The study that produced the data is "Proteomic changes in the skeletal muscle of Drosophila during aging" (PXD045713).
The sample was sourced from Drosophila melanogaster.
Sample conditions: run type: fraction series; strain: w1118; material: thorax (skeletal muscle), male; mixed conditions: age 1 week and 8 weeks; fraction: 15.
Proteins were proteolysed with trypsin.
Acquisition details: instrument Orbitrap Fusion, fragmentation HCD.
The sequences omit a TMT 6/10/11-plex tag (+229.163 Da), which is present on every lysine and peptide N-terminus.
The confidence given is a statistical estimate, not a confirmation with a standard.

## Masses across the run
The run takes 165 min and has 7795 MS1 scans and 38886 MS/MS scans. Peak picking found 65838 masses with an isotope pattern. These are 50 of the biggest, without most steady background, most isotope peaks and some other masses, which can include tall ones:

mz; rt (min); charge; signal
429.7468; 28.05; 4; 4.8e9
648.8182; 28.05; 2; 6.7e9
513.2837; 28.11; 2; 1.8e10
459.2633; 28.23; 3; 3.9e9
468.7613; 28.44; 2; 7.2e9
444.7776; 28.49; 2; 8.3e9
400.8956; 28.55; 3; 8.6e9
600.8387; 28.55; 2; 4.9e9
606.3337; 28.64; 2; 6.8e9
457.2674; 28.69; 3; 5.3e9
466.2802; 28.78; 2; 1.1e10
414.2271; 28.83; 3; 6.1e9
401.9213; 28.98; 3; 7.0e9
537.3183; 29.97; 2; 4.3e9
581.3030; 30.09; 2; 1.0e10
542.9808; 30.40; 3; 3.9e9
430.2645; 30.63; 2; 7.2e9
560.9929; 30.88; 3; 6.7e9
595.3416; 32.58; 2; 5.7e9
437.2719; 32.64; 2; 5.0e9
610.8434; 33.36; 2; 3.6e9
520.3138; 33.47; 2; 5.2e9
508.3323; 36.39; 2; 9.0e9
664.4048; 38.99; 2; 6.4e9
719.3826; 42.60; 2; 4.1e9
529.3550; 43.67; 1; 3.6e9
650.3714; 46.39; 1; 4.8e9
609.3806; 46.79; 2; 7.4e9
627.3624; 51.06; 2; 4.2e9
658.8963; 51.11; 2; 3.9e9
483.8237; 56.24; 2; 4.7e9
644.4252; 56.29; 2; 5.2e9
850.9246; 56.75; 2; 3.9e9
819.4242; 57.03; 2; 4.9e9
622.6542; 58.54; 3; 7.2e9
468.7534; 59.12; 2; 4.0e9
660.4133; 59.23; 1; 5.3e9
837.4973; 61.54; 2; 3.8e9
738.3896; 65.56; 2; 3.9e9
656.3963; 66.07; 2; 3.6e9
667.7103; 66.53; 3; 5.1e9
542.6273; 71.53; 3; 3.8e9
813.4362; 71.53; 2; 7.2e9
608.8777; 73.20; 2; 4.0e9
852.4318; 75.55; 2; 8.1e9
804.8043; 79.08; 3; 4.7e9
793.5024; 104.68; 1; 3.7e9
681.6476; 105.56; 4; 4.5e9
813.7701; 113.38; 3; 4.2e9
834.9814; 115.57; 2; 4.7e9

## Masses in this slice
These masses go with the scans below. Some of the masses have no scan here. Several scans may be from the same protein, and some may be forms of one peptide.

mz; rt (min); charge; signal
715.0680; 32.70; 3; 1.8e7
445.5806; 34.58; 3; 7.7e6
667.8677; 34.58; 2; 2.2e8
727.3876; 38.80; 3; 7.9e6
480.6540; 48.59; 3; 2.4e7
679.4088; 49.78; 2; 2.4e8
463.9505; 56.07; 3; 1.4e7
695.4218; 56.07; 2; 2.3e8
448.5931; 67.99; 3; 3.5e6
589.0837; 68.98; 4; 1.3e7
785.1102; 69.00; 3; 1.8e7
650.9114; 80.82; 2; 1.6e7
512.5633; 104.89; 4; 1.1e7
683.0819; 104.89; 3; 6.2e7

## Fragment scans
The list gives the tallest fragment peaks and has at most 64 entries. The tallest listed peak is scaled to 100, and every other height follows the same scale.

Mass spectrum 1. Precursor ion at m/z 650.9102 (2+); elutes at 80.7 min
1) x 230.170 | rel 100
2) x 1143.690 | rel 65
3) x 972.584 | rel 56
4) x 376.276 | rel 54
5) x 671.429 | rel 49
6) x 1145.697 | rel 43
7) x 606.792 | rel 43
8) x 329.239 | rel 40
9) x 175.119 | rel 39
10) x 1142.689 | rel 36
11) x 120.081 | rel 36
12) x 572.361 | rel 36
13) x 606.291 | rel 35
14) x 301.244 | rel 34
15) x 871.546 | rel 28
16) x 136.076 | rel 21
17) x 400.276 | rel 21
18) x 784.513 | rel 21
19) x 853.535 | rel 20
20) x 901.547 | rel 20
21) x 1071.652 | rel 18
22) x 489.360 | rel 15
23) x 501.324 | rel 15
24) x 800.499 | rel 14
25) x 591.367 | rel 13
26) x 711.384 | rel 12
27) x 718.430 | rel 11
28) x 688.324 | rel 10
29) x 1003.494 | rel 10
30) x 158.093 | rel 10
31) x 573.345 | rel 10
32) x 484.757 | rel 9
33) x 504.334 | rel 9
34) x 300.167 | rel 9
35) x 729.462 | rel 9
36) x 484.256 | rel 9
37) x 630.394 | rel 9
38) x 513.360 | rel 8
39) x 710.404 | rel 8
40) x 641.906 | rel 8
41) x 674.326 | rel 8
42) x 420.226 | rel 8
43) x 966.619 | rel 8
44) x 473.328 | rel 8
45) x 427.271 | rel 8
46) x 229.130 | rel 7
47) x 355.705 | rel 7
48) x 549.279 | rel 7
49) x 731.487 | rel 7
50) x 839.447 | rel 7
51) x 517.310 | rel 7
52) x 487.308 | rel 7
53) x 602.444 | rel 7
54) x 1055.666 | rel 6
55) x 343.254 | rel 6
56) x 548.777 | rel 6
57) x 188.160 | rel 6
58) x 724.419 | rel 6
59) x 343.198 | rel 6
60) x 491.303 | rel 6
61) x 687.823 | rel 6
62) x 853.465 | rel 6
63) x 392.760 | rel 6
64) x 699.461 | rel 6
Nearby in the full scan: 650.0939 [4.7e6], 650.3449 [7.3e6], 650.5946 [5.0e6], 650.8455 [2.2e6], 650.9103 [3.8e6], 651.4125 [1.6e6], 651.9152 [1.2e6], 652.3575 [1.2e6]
Fragment matches: 175.119 y1 | 517.310 y5 | 630.394 y6 | 729.462 y7 | 800.499 y8 | 901.547 y9 | 972.584 y10 | 329.239 b1 | 400.276 b2 | 501.324 b3 | 572.361 b4 | 671.429 b5 | 784.513 b6 | 871.546 b7 | 1055.666 b9 | 158.093 y1-17 | 229.130 y2-17 | 300.167 y3-17 | 853.535 b7-18 | 966.619 b8-18 | 301.244 a1 | 473.328 a3 | 641.906 prec-18^2 | 343.198 int. ATAV | 230.170 cleaved tag
ID: VATAVLSIAAR
Certainty: 99%

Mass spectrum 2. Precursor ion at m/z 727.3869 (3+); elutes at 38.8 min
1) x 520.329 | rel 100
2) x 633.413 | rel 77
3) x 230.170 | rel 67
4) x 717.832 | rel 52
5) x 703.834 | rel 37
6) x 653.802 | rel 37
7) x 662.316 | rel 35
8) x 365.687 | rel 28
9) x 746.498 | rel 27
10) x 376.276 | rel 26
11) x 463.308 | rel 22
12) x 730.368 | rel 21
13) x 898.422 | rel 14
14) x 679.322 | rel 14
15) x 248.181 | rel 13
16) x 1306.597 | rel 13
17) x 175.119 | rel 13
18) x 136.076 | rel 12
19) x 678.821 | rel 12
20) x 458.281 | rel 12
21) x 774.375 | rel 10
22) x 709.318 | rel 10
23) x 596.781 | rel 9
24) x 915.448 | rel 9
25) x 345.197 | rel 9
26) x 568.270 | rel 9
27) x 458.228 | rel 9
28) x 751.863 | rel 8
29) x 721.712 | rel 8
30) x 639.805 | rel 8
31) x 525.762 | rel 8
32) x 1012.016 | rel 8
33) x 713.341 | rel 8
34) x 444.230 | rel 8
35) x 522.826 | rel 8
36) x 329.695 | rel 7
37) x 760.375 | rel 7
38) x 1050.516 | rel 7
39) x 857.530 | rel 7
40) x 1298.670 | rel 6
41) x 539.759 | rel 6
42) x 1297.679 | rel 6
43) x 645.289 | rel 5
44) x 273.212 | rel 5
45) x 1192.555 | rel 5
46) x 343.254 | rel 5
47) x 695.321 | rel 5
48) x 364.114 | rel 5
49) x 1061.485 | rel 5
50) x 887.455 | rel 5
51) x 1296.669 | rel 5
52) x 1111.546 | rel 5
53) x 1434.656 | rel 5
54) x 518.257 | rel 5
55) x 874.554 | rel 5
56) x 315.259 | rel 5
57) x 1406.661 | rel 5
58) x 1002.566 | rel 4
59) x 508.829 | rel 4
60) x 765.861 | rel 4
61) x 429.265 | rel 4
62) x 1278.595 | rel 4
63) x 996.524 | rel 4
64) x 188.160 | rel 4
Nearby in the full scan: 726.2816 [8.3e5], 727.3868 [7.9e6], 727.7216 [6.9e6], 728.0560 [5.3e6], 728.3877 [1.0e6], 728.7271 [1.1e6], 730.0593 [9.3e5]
Fragment matches: 376.276 y1 | 463.308 y2 | 520.329 y3 | 633.413 y4 | 746.498 y5 | 874.554 y6 | 345.197 b1 | 730.368 b4 | 365.687 b4^2 | 915.448 b6 | 458.228 b6^2 | 539.759 b7^2 | 568.270 b8^2 | 1192.555 b9 | 596.781 b9^2 | 1306.597 b10 | 653.802 b10^2 | 1434.656 b11 | 717.832 b11^2 | 774.375 b12^2 | 857.530 y6-17 | 429.265 y6-17^2 | 713.341 b4-17 | 898.422 b6-17 | 1061.485 b7-17 | 645.289 b10-17^2 | 709.318 b11-17^2 | 765.861 b12-17^2 | 887.455 a6 | 1278.595 a10 | 1406.661 a11 | 721.712 prec-17^3 | 136.076 imm(Y) | 230.170 cleaved tag
ID: DRNDGQYGGNQLLGSK
Certainty: 99%

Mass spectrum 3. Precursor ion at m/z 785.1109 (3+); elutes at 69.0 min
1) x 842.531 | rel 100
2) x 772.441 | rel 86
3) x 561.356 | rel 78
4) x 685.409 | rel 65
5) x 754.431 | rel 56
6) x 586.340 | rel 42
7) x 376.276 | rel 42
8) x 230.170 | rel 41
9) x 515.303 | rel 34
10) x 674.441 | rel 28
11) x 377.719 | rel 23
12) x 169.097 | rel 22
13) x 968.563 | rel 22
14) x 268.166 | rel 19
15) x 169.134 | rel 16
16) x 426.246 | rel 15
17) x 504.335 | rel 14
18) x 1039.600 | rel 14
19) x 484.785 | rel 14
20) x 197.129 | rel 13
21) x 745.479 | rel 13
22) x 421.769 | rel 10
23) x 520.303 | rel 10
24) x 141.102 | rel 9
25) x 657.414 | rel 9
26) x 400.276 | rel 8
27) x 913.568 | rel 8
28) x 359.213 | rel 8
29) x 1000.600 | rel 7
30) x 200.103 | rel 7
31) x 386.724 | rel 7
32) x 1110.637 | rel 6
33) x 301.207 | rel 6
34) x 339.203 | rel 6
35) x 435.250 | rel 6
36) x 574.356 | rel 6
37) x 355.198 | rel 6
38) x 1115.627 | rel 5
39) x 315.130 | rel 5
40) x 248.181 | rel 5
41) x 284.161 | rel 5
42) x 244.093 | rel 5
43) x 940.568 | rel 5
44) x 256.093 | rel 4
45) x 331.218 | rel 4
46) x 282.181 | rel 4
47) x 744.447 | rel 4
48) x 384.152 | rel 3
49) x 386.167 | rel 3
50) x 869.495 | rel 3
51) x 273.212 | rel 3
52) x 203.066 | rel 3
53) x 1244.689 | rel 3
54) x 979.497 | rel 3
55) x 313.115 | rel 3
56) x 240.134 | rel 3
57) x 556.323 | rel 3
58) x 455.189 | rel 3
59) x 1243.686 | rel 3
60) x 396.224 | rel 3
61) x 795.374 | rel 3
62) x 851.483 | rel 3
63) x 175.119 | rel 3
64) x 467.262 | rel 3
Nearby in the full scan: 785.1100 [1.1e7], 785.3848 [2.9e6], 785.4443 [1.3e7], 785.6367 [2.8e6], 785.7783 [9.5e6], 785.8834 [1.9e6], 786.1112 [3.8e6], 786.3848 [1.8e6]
Fragment matches: 376.276 y1 | 504.335 y2 | 561.356 y3 | 674.441 y4 | 745.479 y5 | 842.531 y6 | 421.769 y6^2 | 913.568 y7 | 1000.600 y8 | 1115.627 y9 | 1243.686 y11 | 301.207 b1 | 400.276 b2 | 515.303 b3 | 586.340 b4 | 685.409 b5 | 772.441 b6 | 869.495 b7 | 968.563 b8 | 1039.600 b9 | 1110.637 b10 | 657.414 y4-17 | 754.431 b6-18 | 851.483 b7-18 | 273.212 a1 | 744.447 a6 | 940.568 a8 | 141.102 int. AP-28 | 169.097 int. AP | 169.134 int. PV-28 | 197.129 int. PV | 200.103 int. AAG | 203.066 int. DS | 240.134 int. APA | 244.093 int. GAD | 268.166 int. PVA | 282.181 int. PAI | 284.161 int. VSP | 315.130 int. AGAD | 339.203 int. PVAA | 355.198 int. AVSP | 396.224 int. PVAAG | 467.262 int. PAIGQ | 230.170 cleaved tag | 1244.689 y11+i
ID: AVDAVSPVAAGADSAPAIGQK
Certainty: 99%

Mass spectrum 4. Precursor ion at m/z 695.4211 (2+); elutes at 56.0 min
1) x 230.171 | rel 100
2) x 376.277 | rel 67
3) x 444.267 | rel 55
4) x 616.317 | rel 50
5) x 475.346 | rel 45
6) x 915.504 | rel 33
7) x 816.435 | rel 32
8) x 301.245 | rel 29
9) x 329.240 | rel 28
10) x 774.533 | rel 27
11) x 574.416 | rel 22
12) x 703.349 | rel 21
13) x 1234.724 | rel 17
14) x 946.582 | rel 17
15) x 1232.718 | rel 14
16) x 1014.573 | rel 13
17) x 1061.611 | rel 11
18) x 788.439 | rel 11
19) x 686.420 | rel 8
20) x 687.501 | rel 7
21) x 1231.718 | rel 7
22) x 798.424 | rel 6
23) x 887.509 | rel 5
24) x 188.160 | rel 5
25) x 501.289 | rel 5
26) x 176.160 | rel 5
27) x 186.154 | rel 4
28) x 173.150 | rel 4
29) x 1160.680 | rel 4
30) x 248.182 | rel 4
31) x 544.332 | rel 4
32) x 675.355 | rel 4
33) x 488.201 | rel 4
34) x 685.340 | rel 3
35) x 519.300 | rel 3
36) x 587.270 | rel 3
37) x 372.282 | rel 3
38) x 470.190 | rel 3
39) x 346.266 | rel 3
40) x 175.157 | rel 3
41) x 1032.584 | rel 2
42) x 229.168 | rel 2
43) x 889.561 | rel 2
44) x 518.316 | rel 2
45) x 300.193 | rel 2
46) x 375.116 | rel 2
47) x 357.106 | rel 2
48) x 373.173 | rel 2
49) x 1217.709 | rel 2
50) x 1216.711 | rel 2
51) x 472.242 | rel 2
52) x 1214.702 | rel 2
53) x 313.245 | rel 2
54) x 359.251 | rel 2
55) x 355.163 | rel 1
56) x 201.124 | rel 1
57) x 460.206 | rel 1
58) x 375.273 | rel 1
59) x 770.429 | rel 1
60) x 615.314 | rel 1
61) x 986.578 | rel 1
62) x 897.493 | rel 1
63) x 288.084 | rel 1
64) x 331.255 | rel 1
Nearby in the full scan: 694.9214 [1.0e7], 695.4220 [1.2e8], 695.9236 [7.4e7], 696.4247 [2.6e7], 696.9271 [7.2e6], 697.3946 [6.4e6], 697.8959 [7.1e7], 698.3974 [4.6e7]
Fragment matches: 376.277 y1 | 475.346 y2 | 574.416 y3 | 687.501 y4 | 774.533 y5 | 889.561 y6 | 946.582 y7 | 1061.611 y8 | 329.240 b1 | 444.267 b2 | 501.289 b3 | 616.317 b4 | 703.349 b5 | 816.435 b6 | 915.504 b7 | 1014.573 b8 | 359.251 y1-17 | 685.340 b5-18 | 798.424 b6-18 | 897.493 b7-18 | 301.245 a1 | 675.355 a5 | 788.439 a6 | 887.509 a7 | 986.578 a8 | 686.420 prec-18^2 | 201.124 int. SL | 288.084 int. DGD | 300.193 int. SLV | 373.173 int. GDSL | 375.116 int. DGDS | 230.171 cleaved tag
ID: VDGDSLVVK
Certainty: 99%

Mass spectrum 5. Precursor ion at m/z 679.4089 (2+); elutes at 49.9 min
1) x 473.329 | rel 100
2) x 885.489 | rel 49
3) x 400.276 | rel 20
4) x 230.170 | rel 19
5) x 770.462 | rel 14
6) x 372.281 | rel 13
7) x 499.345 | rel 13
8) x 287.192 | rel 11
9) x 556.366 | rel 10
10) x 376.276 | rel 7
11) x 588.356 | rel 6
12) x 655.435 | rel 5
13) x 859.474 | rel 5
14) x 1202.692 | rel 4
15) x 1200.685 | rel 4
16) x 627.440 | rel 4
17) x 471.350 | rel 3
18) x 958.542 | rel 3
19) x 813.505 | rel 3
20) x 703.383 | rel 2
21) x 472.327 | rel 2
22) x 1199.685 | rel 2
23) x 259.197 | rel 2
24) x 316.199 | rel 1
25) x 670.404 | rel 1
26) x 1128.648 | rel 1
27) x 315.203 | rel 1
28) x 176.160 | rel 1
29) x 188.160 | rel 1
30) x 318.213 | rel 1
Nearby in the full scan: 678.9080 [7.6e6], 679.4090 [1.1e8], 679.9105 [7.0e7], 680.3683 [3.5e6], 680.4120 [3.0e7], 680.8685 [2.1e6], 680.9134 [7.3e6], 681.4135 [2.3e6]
Fragment matches: 376.276 y1 | 473.329 y2 | 859.474 y5 | 287.192 b1 | 499.345 b3 | 885.489 b6 | 259.197 a1 | 471.350 a3 | 670.404 prec-18^2 | 230.170 cleaved tag
ID: GVIQEEPK
Certainty: 20%
Other candidates: GIVQEEPK [15%]

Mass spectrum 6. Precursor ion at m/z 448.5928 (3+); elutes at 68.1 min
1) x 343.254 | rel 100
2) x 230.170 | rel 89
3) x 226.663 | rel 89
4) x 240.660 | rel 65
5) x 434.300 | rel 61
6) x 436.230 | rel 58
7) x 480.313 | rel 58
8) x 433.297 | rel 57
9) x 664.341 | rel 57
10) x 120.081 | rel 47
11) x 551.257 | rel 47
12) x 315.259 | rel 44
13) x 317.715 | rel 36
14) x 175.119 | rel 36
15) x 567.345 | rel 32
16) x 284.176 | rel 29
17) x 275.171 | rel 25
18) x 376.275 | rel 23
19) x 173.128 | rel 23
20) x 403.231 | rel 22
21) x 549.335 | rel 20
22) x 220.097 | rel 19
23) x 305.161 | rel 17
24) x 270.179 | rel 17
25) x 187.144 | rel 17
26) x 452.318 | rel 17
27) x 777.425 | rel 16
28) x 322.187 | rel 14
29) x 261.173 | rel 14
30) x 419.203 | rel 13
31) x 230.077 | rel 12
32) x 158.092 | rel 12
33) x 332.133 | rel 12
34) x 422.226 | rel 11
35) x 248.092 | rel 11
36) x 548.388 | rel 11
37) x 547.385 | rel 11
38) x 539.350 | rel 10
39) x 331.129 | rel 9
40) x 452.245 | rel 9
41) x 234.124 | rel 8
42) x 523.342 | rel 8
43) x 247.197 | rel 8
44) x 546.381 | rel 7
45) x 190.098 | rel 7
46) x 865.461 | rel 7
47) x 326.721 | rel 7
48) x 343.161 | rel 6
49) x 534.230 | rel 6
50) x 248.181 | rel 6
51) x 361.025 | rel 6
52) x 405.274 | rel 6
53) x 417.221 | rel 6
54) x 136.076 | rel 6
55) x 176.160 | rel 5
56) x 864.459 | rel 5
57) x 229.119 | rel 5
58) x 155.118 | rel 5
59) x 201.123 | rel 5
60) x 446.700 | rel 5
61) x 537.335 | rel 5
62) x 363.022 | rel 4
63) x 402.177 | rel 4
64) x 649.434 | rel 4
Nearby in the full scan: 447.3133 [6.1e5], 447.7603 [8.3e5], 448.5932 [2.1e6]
Fragment matches: 175.119 y1 | 322.187 y2 | 436.230 y3 | 551.257 y4 | 664.341 y5 | 777.425 y6 | 864.459 y7 | 343.254 b1 | 480.313 b2 | 240.660 b2^2 | 567.345 b3 | 284.176 b3^2 | 158.092 y1-17 | 305.161 y2-17 | 419.203 y3-17 | 534.230 y4-17 | 549.335 b3-18 | 275.171 b3-18^2 | 315.259 a1 | 452.318 a2 | 539.350 a3 | 173.128 int. SL-28 | 201.123 int. SL | 229.119 int. LD | 230.077 int. DN | 343.161 int. LDN | 120.081 imm(F) | 230.170 cleaved tag
ID: LHSLLDNFR
Certainty: 99%

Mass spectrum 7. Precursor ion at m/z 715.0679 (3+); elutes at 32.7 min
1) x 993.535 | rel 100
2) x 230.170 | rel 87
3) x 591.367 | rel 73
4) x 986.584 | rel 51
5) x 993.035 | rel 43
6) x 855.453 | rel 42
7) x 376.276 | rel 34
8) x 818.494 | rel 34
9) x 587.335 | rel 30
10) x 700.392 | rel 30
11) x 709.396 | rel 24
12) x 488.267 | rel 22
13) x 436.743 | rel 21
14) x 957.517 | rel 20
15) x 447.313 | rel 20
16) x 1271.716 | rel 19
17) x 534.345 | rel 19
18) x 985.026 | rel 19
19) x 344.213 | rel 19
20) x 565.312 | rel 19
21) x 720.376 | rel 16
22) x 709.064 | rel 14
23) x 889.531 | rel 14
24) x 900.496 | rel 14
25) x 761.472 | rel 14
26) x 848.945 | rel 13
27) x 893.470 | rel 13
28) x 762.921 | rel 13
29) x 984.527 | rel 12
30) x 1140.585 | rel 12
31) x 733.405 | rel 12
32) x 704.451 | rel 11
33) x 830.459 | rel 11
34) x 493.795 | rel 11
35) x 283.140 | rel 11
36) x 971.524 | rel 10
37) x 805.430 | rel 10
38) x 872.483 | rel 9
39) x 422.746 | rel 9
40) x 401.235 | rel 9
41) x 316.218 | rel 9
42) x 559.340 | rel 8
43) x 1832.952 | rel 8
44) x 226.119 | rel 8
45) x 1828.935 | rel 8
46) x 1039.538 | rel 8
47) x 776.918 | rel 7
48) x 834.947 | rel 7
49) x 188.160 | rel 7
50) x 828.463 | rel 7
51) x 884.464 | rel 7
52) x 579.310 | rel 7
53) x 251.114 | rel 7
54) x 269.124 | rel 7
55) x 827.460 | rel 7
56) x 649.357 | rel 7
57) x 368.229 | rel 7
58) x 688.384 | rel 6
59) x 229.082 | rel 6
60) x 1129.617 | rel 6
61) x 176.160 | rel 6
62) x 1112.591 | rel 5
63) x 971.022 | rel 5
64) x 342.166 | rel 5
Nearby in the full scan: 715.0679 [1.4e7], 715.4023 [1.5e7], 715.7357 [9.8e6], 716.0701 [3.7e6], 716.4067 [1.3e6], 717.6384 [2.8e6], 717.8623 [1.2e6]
Fragment matches: 376.276 y1 | 447.313 y2 | 534.345 y3 | 591.367 y4 | 704.451 y5 | 761.472 y6 | 818.494 y7 | 889.531 y8 | 986.584 y9 | 493.795 y9^2 | 1271.716 y12 | 828.463 y15^2 | 900.496 y17^2 | 344.213 b1 | 401.235 b2 | 488.267 b3 | 587.335 b4 | 872.483 b6 | 436.743 b6^2 | 579.310 b9^2 | 720.376 b13^2 | 776.918 b14^2 | 805.430 b15^2 | 848.945 b16^2 | 884.464 b17^2 | 855.453 b6-17 | 1039.538 b8-17 | 1140.585 b9-17 | 316.218 a1 | 559.340 a4 | 709.064 prec-18^3 | 709.396 prec-17^3 | 226.119 int. PAG | 283.140 int. PAGG | 230.170 cleaved tag
ID: NGSVERPSTPAGGIGSAK
Certainty: 99%

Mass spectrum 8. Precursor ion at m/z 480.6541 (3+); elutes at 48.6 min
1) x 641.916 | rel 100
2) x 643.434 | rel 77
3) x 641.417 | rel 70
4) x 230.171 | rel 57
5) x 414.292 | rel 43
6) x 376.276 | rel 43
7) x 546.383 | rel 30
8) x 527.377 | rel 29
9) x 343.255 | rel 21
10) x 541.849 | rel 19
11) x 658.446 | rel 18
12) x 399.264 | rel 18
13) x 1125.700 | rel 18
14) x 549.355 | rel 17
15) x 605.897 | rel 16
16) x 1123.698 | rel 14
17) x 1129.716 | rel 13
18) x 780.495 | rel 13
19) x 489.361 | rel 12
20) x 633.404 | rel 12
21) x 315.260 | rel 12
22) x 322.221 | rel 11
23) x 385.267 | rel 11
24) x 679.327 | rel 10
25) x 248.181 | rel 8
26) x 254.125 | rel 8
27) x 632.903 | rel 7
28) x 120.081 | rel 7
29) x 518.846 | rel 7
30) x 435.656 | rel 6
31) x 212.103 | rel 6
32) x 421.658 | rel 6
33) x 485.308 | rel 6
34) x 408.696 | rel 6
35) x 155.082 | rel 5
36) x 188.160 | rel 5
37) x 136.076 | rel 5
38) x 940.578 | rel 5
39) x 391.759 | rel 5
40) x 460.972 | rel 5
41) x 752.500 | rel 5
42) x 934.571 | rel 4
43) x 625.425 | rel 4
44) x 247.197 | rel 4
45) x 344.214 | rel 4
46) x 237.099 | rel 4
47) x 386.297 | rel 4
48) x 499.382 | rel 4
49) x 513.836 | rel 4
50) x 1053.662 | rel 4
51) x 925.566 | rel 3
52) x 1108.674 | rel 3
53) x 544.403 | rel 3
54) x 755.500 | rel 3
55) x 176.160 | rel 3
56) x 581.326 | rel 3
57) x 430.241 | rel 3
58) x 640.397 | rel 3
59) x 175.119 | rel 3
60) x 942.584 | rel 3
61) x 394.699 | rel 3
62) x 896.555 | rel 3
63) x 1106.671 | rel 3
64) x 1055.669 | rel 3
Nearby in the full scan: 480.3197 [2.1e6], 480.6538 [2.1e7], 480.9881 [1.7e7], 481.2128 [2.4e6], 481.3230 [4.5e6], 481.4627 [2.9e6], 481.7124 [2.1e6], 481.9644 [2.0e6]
Fragment matches: 376.276 y1 | 489.361 y2 | 546.383 y3 | 643.434 y4 | 322.221 y4^2 | 513.836 y7^2 | 549.355 y8^2 | 343.255 b1 | 414.292 b2 | 527.377 b3 | 641.417 b4 | 399.264 b5^2 | 625.425 y4-18 | 391.759 y5-17^2 | 896.555 y6-17 | 780.495 b5-17 | 934.571 b7-17 | 315.260 a1 | 386.297 a2 | 499.382 a3 | 155.082 int. PG | 230.171 cleaved tag
ID: LALNRPGIK
Certainty: 99%

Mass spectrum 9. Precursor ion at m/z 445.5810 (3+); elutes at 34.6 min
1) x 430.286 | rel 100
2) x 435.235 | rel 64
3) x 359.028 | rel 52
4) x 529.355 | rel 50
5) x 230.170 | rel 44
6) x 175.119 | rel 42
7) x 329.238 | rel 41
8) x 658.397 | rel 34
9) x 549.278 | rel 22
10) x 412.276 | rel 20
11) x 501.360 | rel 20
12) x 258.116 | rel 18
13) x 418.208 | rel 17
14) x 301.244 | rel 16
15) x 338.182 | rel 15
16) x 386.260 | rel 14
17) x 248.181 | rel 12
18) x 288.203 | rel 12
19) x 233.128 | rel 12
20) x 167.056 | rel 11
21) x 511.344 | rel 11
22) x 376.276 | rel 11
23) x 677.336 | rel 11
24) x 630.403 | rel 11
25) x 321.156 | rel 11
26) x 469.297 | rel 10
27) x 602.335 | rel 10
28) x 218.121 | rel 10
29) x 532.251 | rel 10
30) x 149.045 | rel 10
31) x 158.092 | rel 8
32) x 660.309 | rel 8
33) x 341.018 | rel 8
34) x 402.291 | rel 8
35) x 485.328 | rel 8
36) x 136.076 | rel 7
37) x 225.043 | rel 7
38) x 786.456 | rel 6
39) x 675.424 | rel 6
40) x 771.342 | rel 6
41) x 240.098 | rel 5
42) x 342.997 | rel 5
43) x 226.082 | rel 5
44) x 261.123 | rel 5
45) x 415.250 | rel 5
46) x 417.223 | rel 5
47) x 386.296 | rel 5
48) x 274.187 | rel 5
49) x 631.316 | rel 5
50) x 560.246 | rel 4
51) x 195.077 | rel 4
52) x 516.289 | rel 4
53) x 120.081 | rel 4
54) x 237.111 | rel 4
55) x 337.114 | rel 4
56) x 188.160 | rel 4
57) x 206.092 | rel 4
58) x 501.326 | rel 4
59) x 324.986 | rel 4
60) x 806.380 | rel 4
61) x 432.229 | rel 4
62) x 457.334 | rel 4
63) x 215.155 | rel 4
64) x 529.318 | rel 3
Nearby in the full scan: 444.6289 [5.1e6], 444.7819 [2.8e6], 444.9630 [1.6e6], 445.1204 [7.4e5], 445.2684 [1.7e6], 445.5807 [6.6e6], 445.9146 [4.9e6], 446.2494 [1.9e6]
Fragment matches: 175.119 y1 | 338.182 y2 | 435.235 y3 | 218.121 y3^2 | 549.278 y4 | 677.336 y5 | 806.380 y6 | 329.238 b1 | 430.286 b2 | 529.355 b3 | 658.397 b4 | 786.456 b5 | 158.092 y1-17 | 321.156 y2-17 | 417.223 y3-18 | 418.208 y3-17 | 532.251 y4-17 | 660.309 y5-17 | 412.276 b2-18 | 511.344 b3-18 | 301.244 a1 | 402.291 a2 | 501.360 a3 | 630.403 a4 | 233.128 int. PY-28 | 261.123 int. PY | 136.076 imm(Y) | 230.170 cleaved tag
ID: VTVEQNPYR
Certainty: 99%

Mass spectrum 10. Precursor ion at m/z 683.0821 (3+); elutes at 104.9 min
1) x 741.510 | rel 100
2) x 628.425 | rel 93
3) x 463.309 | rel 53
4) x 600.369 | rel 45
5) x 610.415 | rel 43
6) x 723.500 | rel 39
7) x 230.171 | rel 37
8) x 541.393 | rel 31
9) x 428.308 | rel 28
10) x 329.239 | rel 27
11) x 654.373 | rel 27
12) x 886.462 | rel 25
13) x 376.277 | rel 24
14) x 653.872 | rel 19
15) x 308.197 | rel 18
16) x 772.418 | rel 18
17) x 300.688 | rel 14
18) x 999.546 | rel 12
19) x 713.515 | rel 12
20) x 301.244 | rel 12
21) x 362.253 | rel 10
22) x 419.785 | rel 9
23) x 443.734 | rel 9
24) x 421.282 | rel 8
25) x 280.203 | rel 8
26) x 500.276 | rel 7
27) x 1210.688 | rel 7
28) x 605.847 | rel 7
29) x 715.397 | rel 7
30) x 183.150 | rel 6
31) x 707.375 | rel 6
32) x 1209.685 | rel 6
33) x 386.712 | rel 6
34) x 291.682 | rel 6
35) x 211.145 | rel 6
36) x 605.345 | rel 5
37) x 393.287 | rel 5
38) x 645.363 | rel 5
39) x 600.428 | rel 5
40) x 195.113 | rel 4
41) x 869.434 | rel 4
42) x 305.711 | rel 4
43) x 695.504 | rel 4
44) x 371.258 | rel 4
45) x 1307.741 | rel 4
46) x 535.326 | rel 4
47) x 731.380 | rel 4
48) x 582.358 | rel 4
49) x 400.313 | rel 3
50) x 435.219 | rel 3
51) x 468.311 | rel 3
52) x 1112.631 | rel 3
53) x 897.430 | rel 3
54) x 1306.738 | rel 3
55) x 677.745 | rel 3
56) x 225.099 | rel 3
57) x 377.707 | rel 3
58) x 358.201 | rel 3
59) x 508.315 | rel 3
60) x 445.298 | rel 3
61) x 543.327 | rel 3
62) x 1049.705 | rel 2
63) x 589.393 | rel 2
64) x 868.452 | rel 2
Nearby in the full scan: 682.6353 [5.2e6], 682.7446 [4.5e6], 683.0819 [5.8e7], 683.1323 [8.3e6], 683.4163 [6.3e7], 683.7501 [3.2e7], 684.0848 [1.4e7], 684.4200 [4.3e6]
Fragment matches: 376.277 y1 | 463.309 y2 | 600.369 y3 | 300.688 y3^2 | 715.397 y4 | 358.201 y4^2 | 772.418 y5 | 386.712 y5^2 | 886.462 y6 | 443.734 y6^2 | 999.546 y7 | 500.276 y7^2 | 1112.631 y8 | 1209.685 y9 | 605.345 y9^2 | 1306.738 y10 | 653.872 y10^2 | 329.239 b1 | 428.308 b2 | 541.393 b3 | 628.425 b4 | 741.510 b5 | 445.298 y2-18 | 582.358 y3-18 | 291.682 y3-18^2 | 377.707 y5-18^2 | 868.452 y6-18 | 869.434 y6-17 | 435.219 y6-17^2 | 645.363 y10-17^2 | 610.415 b4-18 | 723.500 b5-18 | 301.244 a1 | 400.313 a2 | 600.428 a4 | 713.515 a5 | 183.150 int. LP-28 | 195.113 int. PP | 211.145 int. LP | 225.099 int. HS | 308.197 int. LPP | 421.282 int. LPPI | 535.326 int. PPIIN | 230.171 cleaved tag | 605.847 y9^2+i | 654.373 y10^2+i | 1210.688 y9+i | 1307.741 y10+i
ID: VVLSLPPIINGDHSK
Certainty: 99%

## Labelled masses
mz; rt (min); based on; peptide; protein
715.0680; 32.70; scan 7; NGSVERPSTPAGGIGSAK; dNAT1
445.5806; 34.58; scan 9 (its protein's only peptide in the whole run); VTVEQNPYR; nrm (rests on one peptide)
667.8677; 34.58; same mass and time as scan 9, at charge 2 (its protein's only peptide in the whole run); VTVEQNPYR; nrm (rests on one peptide)
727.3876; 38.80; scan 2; DRNDGQYGGNQLLGSK; dNAT1
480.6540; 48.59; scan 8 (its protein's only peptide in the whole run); LALNRPGIK; Uncharacterized protein, isoform C (A8JV32) (rests on one peptide)
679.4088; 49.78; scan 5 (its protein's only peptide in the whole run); GVIQEEPK (only a guess); AT24804p (Q6NN96), if the peptide is right (rests on one peptide)
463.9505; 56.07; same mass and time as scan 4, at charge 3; VDGDSLVVK; beta-PheRS
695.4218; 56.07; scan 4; VDGDSLVVK; beta-PheRS
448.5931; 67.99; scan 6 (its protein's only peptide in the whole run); LHSLLDNFR; ArgRS-m (rests on one peptide)
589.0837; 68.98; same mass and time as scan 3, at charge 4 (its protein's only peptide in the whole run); AVDAVSPVAAGADSAPAIGQK; Amun (rests on one peptide)
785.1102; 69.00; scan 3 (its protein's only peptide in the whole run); AVDAVSPVAAGADSAPAIGQK; Amun (rests on one peptide)
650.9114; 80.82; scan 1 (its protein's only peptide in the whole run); VATAVLSIAAR; Rpn2 (rests on one peptide)
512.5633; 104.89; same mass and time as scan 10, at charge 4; VVLSLPPIINGDHSK; beta-PheRS
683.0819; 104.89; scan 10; VVLSLPPIINGDHSK; beta-PheRS

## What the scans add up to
- Scans 2 and 7: 2 peptides of Eukaryotic translation initiation factor 4 gamma 2 (dNAT1, Q5KTT4). These scans cover residues 930-945 and 1091-1108 of its 1526 residues.
- Scans 4 and 10: 2 peptides of Phenylalanine--tRNA ligase beta subunit (beta-PheRS, Q9VCA5). These scans cover residues 229-243 and 340-348 of its 589 residues.